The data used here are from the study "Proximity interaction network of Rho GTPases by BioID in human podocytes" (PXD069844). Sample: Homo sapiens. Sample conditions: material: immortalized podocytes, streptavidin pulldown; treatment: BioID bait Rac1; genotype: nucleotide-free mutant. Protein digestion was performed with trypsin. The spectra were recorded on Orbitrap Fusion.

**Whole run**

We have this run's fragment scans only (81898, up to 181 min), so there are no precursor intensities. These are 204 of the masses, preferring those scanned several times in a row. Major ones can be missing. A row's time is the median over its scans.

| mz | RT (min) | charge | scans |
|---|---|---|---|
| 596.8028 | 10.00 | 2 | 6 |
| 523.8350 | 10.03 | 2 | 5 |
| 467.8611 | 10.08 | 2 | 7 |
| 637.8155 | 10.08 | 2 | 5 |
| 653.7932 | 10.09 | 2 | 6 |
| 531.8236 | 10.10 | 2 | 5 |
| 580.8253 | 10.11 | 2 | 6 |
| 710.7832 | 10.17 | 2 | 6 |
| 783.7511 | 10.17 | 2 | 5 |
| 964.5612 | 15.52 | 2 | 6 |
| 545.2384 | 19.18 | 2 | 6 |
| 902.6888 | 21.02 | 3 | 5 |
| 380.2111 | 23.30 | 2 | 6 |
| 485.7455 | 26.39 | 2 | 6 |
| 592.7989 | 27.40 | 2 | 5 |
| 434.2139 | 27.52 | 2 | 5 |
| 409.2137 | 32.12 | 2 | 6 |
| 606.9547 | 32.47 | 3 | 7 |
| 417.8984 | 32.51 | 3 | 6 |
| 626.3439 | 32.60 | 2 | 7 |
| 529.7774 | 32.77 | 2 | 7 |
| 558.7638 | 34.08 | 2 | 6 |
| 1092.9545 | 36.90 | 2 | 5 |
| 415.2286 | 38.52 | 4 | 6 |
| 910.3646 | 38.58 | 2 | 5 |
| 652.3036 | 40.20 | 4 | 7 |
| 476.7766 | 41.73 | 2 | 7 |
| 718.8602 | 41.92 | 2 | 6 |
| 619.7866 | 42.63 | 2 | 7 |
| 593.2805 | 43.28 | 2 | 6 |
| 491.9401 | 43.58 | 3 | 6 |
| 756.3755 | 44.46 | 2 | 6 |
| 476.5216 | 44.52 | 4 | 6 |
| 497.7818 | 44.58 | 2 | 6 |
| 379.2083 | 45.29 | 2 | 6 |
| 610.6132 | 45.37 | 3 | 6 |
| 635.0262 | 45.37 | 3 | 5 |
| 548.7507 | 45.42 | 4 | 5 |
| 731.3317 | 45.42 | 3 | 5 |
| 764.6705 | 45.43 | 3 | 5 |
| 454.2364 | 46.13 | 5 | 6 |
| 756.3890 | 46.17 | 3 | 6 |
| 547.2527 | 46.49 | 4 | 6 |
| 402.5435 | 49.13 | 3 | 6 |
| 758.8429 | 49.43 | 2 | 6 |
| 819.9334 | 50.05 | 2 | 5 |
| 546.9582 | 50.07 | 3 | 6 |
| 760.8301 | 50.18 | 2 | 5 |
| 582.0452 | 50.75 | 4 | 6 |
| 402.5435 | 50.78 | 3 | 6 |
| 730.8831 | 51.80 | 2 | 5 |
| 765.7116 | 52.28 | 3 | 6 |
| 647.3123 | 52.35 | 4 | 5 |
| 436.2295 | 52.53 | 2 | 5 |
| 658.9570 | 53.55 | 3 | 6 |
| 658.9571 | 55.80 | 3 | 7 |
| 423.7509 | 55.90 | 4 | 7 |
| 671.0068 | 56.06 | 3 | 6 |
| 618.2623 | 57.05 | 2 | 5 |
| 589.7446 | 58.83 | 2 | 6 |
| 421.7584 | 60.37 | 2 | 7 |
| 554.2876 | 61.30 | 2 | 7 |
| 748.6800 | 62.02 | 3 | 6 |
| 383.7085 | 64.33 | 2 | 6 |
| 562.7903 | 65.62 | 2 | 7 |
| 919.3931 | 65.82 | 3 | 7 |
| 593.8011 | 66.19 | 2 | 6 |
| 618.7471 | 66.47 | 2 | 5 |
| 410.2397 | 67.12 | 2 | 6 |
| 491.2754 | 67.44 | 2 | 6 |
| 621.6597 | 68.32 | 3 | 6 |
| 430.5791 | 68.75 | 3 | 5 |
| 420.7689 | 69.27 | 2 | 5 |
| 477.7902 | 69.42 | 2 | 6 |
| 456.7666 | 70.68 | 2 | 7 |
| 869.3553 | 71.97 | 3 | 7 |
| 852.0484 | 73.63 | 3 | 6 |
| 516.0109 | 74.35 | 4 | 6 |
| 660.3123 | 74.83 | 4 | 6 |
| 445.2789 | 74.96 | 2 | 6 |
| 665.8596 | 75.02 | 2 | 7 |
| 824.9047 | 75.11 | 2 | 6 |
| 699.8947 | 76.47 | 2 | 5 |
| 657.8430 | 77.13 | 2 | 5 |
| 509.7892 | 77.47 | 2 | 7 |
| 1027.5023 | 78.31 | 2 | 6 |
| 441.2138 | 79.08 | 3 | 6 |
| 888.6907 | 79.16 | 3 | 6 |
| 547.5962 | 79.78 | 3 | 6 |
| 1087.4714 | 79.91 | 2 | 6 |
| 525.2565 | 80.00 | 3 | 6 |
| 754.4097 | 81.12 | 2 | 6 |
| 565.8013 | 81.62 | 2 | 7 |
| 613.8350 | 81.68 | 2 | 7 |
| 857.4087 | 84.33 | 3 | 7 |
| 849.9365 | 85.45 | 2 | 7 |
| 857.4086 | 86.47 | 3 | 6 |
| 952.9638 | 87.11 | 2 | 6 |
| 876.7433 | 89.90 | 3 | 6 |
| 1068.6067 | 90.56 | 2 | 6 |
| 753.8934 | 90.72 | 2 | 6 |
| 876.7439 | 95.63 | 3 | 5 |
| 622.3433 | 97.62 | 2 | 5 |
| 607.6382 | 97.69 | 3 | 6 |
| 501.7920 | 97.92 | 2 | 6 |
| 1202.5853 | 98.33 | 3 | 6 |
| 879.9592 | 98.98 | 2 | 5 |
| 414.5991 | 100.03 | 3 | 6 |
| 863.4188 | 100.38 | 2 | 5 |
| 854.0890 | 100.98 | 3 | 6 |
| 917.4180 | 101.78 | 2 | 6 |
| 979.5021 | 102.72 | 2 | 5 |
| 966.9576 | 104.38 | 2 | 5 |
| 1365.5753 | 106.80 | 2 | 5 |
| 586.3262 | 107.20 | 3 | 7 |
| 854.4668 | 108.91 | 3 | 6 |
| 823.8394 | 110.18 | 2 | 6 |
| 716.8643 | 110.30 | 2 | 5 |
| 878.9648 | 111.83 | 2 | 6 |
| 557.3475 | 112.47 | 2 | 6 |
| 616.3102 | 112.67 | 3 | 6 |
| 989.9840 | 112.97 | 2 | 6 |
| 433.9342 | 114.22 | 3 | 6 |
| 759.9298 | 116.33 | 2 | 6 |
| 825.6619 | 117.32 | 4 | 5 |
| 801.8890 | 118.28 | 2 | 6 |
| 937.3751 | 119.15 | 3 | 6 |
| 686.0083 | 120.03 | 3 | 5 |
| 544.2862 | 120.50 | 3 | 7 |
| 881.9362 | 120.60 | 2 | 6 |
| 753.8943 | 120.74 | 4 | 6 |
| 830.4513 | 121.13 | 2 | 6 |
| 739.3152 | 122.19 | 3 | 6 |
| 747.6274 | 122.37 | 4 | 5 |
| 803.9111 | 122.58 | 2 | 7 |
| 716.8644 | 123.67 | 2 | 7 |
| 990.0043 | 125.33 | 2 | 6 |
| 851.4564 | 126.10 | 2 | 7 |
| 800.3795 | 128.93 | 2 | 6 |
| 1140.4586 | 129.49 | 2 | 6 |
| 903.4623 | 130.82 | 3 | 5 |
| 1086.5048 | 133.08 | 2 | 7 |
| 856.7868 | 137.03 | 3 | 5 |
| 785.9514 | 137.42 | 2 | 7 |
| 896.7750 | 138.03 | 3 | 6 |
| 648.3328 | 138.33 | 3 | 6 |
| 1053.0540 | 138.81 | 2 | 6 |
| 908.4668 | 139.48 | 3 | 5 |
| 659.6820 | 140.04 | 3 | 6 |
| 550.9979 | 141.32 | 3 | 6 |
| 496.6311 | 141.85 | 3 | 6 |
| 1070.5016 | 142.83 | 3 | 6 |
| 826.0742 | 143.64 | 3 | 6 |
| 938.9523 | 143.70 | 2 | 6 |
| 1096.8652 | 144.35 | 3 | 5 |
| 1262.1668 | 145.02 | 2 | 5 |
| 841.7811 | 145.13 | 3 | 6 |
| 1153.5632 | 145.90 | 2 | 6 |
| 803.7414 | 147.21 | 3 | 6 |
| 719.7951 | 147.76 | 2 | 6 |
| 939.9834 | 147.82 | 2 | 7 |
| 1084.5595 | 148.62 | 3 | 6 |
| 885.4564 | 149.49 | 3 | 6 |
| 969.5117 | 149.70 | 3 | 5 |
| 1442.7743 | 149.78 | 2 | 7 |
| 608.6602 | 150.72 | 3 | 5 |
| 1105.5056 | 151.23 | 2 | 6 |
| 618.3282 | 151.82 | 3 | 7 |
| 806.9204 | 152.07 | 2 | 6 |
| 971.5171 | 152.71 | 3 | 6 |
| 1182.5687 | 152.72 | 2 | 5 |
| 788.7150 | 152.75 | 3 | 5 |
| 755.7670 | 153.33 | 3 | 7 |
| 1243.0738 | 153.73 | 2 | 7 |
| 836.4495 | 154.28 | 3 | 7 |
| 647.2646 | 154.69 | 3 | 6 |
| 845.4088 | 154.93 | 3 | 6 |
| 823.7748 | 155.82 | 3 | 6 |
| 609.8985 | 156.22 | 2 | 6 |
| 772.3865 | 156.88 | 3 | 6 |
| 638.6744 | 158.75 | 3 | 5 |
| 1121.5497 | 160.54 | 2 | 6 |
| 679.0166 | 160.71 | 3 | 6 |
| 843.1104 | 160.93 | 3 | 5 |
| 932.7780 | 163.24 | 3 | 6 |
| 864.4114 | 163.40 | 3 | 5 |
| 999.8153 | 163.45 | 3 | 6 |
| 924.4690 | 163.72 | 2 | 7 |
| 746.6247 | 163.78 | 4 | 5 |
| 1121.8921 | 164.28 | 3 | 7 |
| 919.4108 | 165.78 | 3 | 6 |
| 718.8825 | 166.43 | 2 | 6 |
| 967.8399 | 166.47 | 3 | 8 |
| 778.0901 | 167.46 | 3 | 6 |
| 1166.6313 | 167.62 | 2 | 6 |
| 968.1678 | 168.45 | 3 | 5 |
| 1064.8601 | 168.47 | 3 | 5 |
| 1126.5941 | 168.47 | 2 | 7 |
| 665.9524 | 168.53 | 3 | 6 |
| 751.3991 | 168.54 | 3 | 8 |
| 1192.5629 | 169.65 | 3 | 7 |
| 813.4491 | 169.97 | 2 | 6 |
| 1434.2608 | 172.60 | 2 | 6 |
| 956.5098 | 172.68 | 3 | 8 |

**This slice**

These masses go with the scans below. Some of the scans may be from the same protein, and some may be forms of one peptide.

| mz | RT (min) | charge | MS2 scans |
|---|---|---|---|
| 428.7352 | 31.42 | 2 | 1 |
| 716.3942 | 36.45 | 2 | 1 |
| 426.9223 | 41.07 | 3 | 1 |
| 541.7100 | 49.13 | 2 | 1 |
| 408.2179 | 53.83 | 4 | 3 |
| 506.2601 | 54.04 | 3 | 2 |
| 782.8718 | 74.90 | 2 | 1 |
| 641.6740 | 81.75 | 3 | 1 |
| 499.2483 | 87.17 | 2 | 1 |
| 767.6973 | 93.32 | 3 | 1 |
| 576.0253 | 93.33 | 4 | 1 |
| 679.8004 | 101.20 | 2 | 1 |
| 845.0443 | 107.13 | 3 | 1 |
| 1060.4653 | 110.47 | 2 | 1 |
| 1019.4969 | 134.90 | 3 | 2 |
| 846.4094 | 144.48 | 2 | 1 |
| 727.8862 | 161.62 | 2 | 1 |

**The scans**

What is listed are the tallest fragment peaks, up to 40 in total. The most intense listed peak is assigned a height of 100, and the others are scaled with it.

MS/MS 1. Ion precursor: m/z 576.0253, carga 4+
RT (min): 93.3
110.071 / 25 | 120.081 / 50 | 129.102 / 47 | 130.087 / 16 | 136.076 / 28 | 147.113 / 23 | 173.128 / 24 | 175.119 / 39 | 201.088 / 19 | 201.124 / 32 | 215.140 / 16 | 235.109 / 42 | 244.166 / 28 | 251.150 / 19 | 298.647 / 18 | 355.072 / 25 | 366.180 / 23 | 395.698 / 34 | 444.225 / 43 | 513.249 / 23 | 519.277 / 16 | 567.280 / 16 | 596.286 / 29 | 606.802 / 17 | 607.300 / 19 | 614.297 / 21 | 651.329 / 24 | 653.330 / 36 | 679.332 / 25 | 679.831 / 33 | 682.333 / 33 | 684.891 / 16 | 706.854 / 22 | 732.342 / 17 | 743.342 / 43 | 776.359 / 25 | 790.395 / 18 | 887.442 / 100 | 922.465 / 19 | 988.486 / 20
Annotation:
y1: 175.119
y5: 653.330
y6: 790.395
y6++: 395.698
y7: 887.442
y7++: 444.225
y8: 988.486
y11++: 651.329
b2: 251.150
b3: 366.180
b4: 513.249
b5: 614.297
b6: 743.342
y10-H2O++: 606.802
y10-NH3++: 607.300
y12-NH3++: 706.854
b5-H2O: 596.286
b5-H2O++: 298.647
int AE: 201.088
int LT: 215.140
immonium H: 110.071
immonium F: 120.081
immonium Y: 136.076
Call: HIDFTEEQAELTPHSYLDR
How sure: almost certain, 99%

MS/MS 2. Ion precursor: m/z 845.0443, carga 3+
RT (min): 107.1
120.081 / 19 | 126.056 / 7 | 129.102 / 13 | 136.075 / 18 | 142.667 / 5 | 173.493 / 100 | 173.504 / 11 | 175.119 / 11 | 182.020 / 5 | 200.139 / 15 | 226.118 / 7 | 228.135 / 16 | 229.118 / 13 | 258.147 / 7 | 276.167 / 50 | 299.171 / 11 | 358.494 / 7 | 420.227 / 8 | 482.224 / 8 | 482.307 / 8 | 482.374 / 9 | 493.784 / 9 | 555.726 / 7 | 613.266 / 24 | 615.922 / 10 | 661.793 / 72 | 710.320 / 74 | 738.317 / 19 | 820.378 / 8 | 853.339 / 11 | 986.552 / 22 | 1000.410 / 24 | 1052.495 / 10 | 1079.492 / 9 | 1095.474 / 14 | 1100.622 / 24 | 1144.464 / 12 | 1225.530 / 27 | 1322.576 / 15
Annotation:
y1: 175.119
y2: 276.167
y6: 738.317
y7: 853.339
y8: 1000.410
y10: 1225.530
y10++: 613.266
y11: 1322.576
y11++: 661.793
y12++: 710.320
y9-H2O++: 555.726
int NI-CO: 200.139
int NI: 228.135
int PPPQ: 420.227
immonium F: 120.081
immonium Y: 136.075
Call: FTEGNITYTSPPPQFDSC[Carboxymethyl]VDTR
How sure: highly likely, 90%

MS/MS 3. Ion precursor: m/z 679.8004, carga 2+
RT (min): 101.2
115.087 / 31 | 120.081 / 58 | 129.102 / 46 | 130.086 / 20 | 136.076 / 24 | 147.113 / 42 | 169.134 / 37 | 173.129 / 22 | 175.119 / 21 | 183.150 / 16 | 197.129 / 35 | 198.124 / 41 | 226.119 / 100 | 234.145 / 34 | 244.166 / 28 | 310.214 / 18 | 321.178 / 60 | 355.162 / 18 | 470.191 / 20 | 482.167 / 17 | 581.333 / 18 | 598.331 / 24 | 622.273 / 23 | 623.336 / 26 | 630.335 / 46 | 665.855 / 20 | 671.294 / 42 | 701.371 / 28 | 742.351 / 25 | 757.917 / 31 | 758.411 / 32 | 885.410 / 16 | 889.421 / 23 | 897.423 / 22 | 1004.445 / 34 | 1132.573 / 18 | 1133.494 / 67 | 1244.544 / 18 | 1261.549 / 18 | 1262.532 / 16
Annotation:
y1: 147.113
y2: 234.145
y3: 321.178
y5: 581.333
y6: 742.351
y7: 889.421
y8: 1004.445
y9: 1133.494
y10: 1261.549
b2: 226.119
b3: 355.162
b4: 470.191
y1-H2O: 129.102
y1-NH3: 130.086
y10-NH3: 1244.544
y10-H2O++: 622.273
a2: 198.124
precursor-NH3++: 671.294
immonium F: 120.081
Call: PQEDFC[Carboxymethyl]FLSSK
How sure: almost certain, 99%

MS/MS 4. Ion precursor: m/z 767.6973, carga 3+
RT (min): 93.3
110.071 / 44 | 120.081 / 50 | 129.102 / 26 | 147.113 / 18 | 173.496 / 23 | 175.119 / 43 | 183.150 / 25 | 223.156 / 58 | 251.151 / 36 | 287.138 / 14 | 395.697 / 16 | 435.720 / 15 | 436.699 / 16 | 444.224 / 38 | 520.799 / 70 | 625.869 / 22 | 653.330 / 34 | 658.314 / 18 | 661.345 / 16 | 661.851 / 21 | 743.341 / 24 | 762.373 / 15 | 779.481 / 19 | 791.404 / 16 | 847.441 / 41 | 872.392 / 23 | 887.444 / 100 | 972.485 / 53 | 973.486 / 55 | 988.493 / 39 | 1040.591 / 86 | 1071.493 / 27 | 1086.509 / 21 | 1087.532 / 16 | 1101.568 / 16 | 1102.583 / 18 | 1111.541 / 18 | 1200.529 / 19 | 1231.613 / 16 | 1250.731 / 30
The same neutral mass as scan 1, at another charge and at about the same time. Shared peaks include scan 1's b2, b6, y1, y5, y6++, y7, y7++ and y8.
Annotation:
y1: 175.119
y5: 653.330
y6++: 395.697
y7: 887.444
y7++: 444.224
y8: 988.493
y9: 1101.568
b2: 251.151
b6: 743.341
b7: 872.392
b7++: 436.699
b9: 1071.493
b10: 1200.529
y7-NH3++: 435.720
a2: 223.156
immonium H: 110.071
immonium F: 120.081
Call: HIDFTEEQAELTPHSYLDR
How sure: almost certain, 99%

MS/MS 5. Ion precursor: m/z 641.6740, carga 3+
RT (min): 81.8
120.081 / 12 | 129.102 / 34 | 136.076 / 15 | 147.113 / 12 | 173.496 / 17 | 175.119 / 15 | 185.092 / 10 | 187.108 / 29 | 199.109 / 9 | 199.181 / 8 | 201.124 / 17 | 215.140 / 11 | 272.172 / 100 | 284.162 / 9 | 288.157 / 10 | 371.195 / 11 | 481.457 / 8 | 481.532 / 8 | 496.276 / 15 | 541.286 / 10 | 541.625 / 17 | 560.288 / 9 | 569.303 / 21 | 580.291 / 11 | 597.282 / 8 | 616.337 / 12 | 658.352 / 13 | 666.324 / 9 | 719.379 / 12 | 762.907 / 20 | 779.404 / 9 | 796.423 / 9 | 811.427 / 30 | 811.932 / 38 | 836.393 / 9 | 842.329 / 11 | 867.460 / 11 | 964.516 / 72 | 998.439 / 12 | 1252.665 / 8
Annotation:
y1: 147.113
y4: 496.276
y7: 796.423
y8: 867.460
y9: 964.516
y13++: 719.379
y14++: 762.907
y15++: 811.427
y15+++: 541.286
b2: 201.124
y1-H2O: 129.102
y7-NH3: 779.404
b3-H2O: 284.162
int SVT: 288.157
int PSSV: 371.195
immonium F: 120.081
y15+++ iso1: 541.625
y15++ iso1: 811.932
Call: LSTPSSVTK[Carboxymethyl]PANSVFTTK
How sure: more likely than not, 70%

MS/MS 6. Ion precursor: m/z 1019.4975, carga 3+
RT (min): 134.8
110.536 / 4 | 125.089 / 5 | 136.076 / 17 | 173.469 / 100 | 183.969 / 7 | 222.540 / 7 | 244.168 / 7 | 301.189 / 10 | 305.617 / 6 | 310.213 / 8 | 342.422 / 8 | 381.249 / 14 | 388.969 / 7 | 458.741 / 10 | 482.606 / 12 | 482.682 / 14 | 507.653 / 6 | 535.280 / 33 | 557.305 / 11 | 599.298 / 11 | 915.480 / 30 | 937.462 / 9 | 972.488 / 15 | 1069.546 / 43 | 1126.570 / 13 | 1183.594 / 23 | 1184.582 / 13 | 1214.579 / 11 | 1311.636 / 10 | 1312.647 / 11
Annotation:
y2: 244.168
y3: 301.189
y6: 557.305
y10: 915.480
y11: 972.488
y12: 1069.546
y12++: 535.280
y13: 1126.570
y14: 1183.594
y16: 1311.636
b5: 599.298
immonium Y: 136.076
y16 iso1: 1312.647
Call: ELEQVC[Carboxymethyl]NPIISGLYQGAGGPGPGGFGAQGPK
How sure: highly likely, 90%

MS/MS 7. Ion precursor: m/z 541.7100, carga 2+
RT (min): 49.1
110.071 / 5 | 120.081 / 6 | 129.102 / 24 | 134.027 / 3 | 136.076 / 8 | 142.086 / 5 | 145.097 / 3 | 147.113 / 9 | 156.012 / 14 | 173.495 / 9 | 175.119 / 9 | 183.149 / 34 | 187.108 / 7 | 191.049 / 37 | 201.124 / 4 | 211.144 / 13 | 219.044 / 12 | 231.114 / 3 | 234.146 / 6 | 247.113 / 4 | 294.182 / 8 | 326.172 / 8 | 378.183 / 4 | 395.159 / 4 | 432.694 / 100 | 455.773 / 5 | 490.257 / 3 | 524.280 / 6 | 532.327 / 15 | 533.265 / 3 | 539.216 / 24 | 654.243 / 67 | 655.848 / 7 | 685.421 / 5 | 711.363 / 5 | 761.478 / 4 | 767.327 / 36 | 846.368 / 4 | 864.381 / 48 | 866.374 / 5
Annotation:
y1: 147.113
y2: 234.146
y3: 395.159
y5: 539.216
y6: 654.243
y7: 767.327
y8: 864.381
y8++: 432.694
b2: 219.044
y1-H2O: 129.102
y8-H2O: 846.368
a2: 191.049
int PL-CO: 183.149
int PL: 211.144
int PLN[Deamidated]: 326.172
Call: GC[Carboxymethyl]PLN[Deamidated]GSC[Carboxymethyl]SK
How sure: almost certain, 99%

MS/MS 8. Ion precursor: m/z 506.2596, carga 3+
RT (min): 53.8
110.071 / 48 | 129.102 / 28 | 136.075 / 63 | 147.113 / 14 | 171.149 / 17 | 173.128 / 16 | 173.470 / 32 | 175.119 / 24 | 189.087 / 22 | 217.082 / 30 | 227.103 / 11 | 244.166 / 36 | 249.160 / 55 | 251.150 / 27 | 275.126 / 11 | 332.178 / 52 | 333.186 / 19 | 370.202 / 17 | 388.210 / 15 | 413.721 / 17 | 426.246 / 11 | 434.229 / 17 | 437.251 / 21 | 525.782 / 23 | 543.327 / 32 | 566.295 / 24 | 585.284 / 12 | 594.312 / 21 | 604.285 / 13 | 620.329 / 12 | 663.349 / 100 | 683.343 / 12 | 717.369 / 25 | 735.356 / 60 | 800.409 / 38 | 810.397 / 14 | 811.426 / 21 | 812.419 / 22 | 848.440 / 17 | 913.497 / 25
Annotation:
y1: 175.119
y3: 437.251
y4: 566.295
y5: 663.349
y5++: 332.178
y6: 800.409
y7: 913.497
y8++: 525.782
y9++: 594.312
b2: 217.082
b5: 604.285
b6: 717.369
a2: 189.087
int PE: 227.103
int IH: 251.150
int HH: 275.126
int IHH: 388.210
immonium H: 110.071
immonium Y: 136.075
Call: SEIHHLHPEYVR
How sure: almost certain, 99%

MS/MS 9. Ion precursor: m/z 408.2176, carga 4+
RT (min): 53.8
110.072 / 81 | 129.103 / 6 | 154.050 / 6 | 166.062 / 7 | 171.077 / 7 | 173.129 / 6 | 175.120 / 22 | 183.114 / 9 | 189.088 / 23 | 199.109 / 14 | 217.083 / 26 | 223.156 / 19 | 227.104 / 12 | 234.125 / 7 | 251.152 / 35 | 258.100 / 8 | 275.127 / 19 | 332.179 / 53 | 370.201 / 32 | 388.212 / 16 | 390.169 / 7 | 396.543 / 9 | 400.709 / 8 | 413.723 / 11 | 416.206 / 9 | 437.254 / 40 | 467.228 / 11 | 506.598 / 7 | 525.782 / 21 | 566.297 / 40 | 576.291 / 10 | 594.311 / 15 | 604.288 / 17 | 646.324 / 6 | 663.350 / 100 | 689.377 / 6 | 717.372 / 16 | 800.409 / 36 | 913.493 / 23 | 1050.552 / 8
Against scan 8, this peptide measures about 113.08 Da heavier. Shared peaks include scan 8's y3, y4, y5, y5++, y6, y7, y8++ and y9++. Moved by the same mass: scan 8's b5 to 717.372 (b6 here).
Annotation:
y1: 175.120
y3: 437.254
y4: 566.297
y5: 663.350
y5++: 332.179
y6: 800.409
y6++: 400.709
y7: 913.493
y8: 1050.552
y8++: 525.782
y9++: 594.311
y9+++: 396.543
b6: 717.372
y5-NH3: 646.324
b2-H2O: 183.114
a2: 173.129
a6: 689.377
int SE-CO: 189.088
int PE-CO: 199.109
int SE: 217.083
int IH-CO: 223.156
int PE: 227.104
int IH: 251.152
int HH: 275.127
int IHH: 388.212
int PEY: 390.169
int SEIH: 467.228
immonium H: 110.072
Call: LSEIHHLHPEYVR
How sure: almost certain, 99%

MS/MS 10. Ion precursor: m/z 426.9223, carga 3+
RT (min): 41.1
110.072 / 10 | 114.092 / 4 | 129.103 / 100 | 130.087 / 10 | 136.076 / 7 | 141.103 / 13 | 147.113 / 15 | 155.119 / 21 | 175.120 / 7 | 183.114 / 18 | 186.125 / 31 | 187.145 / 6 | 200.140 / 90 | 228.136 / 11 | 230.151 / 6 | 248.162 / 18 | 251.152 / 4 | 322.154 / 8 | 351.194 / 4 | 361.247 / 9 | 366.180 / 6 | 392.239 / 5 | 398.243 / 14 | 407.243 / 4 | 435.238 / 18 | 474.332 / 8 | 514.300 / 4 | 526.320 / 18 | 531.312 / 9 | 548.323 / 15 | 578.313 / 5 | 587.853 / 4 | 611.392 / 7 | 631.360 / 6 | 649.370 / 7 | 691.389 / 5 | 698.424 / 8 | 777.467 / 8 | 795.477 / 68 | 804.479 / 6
Annotation:
y1: 147.113
y2: 248.162
y3: 361.247
y4: 474.332
y5: 611.392
y6: 698.424
y7: 795.477
y7++: 398.243
y10++: 526.320
b2: 228.136
y1-H2O: 129.103
y1-NH3: 130.087
y2-H2O: 230.151
y7-H2O: 777.467
a2: 200.140
int GK: 186.125
int HL: 251.152
int PSH: 322.154
int PSHL: 435.238
int PSHLL: 548.323
int PSHLLT: 649.370
immonium H: 110.072
Call: NIAGKPSHLLTK
How sure: almost certain, 99%

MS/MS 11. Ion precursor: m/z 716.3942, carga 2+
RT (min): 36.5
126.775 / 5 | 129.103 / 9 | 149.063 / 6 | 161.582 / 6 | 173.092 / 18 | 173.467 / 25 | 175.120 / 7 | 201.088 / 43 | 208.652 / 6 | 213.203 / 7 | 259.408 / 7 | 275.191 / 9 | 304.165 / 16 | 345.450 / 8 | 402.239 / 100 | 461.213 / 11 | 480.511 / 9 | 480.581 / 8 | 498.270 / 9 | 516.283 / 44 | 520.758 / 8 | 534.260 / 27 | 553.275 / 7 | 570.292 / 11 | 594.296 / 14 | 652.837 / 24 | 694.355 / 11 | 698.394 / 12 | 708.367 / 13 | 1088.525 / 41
Annotation: -
Call: unknown

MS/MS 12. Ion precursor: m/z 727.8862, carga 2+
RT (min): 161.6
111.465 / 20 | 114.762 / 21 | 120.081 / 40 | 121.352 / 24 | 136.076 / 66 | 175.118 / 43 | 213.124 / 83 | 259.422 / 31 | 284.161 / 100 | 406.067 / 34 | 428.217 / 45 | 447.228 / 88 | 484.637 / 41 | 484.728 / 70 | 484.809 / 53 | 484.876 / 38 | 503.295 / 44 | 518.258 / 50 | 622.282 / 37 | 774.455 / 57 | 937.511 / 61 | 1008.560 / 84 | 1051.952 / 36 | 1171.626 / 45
Annotation:
y1: 175.118
y4: 503.295
y7: 774.455
y8: 937.511
y9: 1008.560
y10: 1171.626
b2: 213.124
b3: 284.161
b4: 447.228
b5: 518.258
immonium Y: 136.076
Call: [Formyl]-IAAYAYSALSQIR
How sure: highly likely, 90%

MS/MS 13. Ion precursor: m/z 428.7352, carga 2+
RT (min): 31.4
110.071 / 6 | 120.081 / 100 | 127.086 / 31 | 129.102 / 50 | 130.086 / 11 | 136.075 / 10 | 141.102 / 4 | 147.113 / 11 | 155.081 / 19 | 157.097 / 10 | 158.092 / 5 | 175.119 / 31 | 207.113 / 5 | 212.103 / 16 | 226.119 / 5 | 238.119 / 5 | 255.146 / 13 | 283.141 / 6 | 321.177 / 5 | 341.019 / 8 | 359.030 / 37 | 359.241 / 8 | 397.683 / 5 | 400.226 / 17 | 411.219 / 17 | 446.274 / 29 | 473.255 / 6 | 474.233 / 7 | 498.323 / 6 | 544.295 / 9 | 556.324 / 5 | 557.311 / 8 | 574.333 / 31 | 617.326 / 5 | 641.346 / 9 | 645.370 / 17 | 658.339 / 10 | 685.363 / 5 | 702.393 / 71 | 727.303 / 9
Annotation:
y1: 175.119
y3: 359.241
y4: 446.274
y5: 574.333
y6: 645.370
y7: 702.393
y8++: 400.226
b2: 155.081
b3: 212.103
b4: 283.141
y1-NH3: 158.092
y5-H2O: 556.324
y5-NH3: 557.311
y7-NH3: 685.363
a2: 127.086
a4: 255.146
int PGA: 226.119
Call: GPGAQSALR
How sure: almost certain, 99%

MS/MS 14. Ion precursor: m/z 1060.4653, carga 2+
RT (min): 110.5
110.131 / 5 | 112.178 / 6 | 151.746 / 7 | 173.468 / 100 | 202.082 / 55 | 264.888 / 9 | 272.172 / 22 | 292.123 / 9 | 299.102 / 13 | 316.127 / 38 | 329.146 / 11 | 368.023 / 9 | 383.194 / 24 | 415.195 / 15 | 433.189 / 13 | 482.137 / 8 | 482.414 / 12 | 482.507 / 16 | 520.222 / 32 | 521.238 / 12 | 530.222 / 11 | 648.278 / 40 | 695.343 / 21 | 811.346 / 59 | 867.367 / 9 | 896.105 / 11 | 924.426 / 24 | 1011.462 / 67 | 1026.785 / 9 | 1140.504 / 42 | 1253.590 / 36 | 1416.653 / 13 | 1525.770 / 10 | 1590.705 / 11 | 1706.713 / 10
Annotation:
y2: 272.172
y3: 433.189
y4: 520.222
y5: 648.278
y6: 811.346
y7: 924.426
y8: 1011.462
y9: 1140.504
y10: 1253.590
y11: 1416.653
y13: 1590.705
b2: 202.082
b3: 316.127
b4: 415.195
b5: 530.222
b3-NH3: 299.102
int NVD: 329.146
Call: NSNVDSSYLESLYQSC[Carboxymethyl]PR
How sure: almost certain, 99%

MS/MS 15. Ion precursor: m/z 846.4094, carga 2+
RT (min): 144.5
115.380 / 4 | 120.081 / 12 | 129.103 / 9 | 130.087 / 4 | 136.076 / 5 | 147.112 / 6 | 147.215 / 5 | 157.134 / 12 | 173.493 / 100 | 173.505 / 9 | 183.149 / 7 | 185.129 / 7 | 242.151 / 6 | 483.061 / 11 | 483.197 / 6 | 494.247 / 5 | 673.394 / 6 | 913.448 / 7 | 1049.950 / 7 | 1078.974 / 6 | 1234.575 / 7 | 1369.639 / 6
Annotation: -
Call: unassigned

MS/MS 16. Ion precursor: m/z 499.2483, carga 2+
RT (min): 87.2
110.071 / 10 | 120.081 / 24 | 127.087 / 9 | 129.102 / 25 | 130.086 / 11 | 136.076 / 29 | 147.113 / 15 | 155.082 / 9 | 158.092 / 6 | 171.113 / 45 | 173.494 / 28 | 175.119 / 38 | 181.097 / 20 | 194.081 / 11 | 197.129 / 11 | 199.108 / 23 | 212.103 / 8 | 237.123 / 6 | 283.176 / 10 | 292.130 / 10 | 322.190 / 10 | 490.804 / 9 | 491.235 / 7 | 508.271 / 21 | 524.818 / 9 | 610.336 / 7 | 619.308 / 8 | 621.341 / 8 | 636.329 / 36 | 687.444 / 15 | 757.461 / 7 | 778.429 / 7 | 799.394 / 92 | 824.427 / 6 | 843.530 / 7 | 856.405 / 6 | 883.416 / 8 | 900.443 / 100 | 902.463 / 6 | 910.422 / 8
Annotation:
y1: 175.119
y2: 322.190
y3: 508.271
y4: 636.329
y5: 799.394
y6: 900.443
b2: 199.108
y1-NH3: 158.092
y4-NH3: 619.308
y6-NH3: 883.416
b2-H2O: 181.097
a2: 171.113
int YQ: 292.130
immonium F: 120.081
immonium Y: 136.076
Call: PTYQWFR
How sure: almost certain, 99%

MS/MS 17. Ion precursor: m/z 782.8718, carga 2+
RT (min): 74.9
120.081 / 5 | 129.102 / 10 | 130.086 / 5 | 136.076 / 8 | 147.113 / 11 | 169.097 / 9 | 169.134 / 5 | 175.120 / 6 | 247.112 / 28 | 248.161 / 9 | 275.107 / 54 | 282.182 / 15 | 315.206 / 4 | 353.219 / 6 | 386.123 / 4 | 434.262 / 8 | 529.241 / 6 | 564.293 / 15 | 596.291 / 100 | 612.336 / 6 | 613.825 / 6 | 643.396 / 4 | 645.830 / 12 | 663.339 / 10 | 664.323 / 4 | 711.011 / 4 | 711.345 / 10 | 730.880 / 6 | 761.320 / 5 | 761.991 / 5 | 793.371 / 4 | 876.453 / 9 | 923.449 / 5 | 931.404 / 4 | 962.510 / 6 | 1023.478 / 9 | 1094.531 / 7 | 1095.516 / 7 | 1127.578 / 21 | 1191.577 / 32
Annotation:
y1: 147.113
y2: 248.161
y4: 434.262
y6: 663.339
y8: 876.453
y9: 1023.478
y10: 1094.531
y11: 1191.577
y11++: 596.291
y12++: 645.830
b2: 275.107
y1-H2O: 129.102
y1-NH3: 130.086
y11-CH4SO: 1127.578
y11-CH4SO++: 564.293
y12-CH4SO++: 613.825
a2: 247.112
int PA: 169.097
Call: LC[Carboxymethyl]VPAM[Oxidation]NVNDSVTK
How sure: almost certain, 99%

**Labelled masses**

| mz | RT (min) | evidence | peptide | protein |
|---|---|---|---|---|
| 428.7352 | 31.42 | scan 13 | GPGAQSALR | RPS14 |
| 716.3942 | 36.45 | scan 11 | unlabelled | - |
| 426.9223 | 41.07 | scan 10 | NIAGKPSHLLTK | RAPH1 (or a close relative) |
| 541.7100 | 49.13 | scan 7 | GC[Carboxymethyl]PLN[Deamidated]GSC[Carboxymethyl]SK | ZC3HAV1 |
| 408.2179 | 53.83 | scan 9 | LSEIHHLHPEYVR | ZC3HAV1 |
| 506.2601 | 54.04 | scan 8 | SEIHHLHPEYVR | ZC3HAV1 |
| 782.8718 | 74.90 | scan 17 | LC[Carboxymethyl]VPAM[Oxidation]NVNDSVTK | AHCYL1 (or a close relative) |
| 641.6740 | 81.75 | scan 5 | LSTPSSVTK[Carboxymethyl]PANSVFTTK (uncertain) | ZC3HAV1, if the peptide is right |
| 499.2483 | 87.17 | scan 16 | PTYQWFR | PTK7 |
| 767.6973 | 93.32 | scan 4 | HIDFTEEQAELTPHSYLDR | RAPH1 |
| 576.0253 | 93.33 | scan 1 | HIDFTEEQAELTPHSYLDR | RAPH1 |
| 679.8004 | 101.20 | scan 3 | PQEDFC[Carboxymethyl]FLSSK | ZC3HAV1 |
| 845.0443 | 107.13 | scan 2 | FTEGNITYTSPPPQFDSC[Carboxymethyl]VDTR | ZC3HAV1 |
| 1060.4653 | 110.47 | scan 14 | NSNVDSSYLESLYQSC[Carboxymethyl]PR | ZC3HAV1 |
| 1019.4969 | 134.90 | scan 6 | ELEQVC[Carboxymethyl]NPIISGLYQGAGGPGPGGFGAQGPK | HSPA1A |
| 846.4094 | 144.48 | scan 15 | unlabelled | - |
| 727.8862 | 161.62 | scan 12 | [Formyl]-IAAYAYSALSQIR | LAMTOR1 |

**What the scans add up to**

- Scans 1, 4 and 10: 2 peptides of Isoform RMO1ab of Ras-associated and pleckstrin homology domains-containing protein 1 (RAPH1, Q70E73-6). These scans cover residues 259-277 and 285-296 of its 649 residues. 1 of the peptides could also come from a close relative.
- Scans 2, 3, 7, 8, 9 and 14: 6 peptides of Zinc finger CCCH-type antiviral protein 1 (ZC3HAV1, Q7Z2W4). These scans cover residues 520-529, 630-647, 716-726, 730-742 and 850-871 of its 902 residues. Scan 5 may belong here too.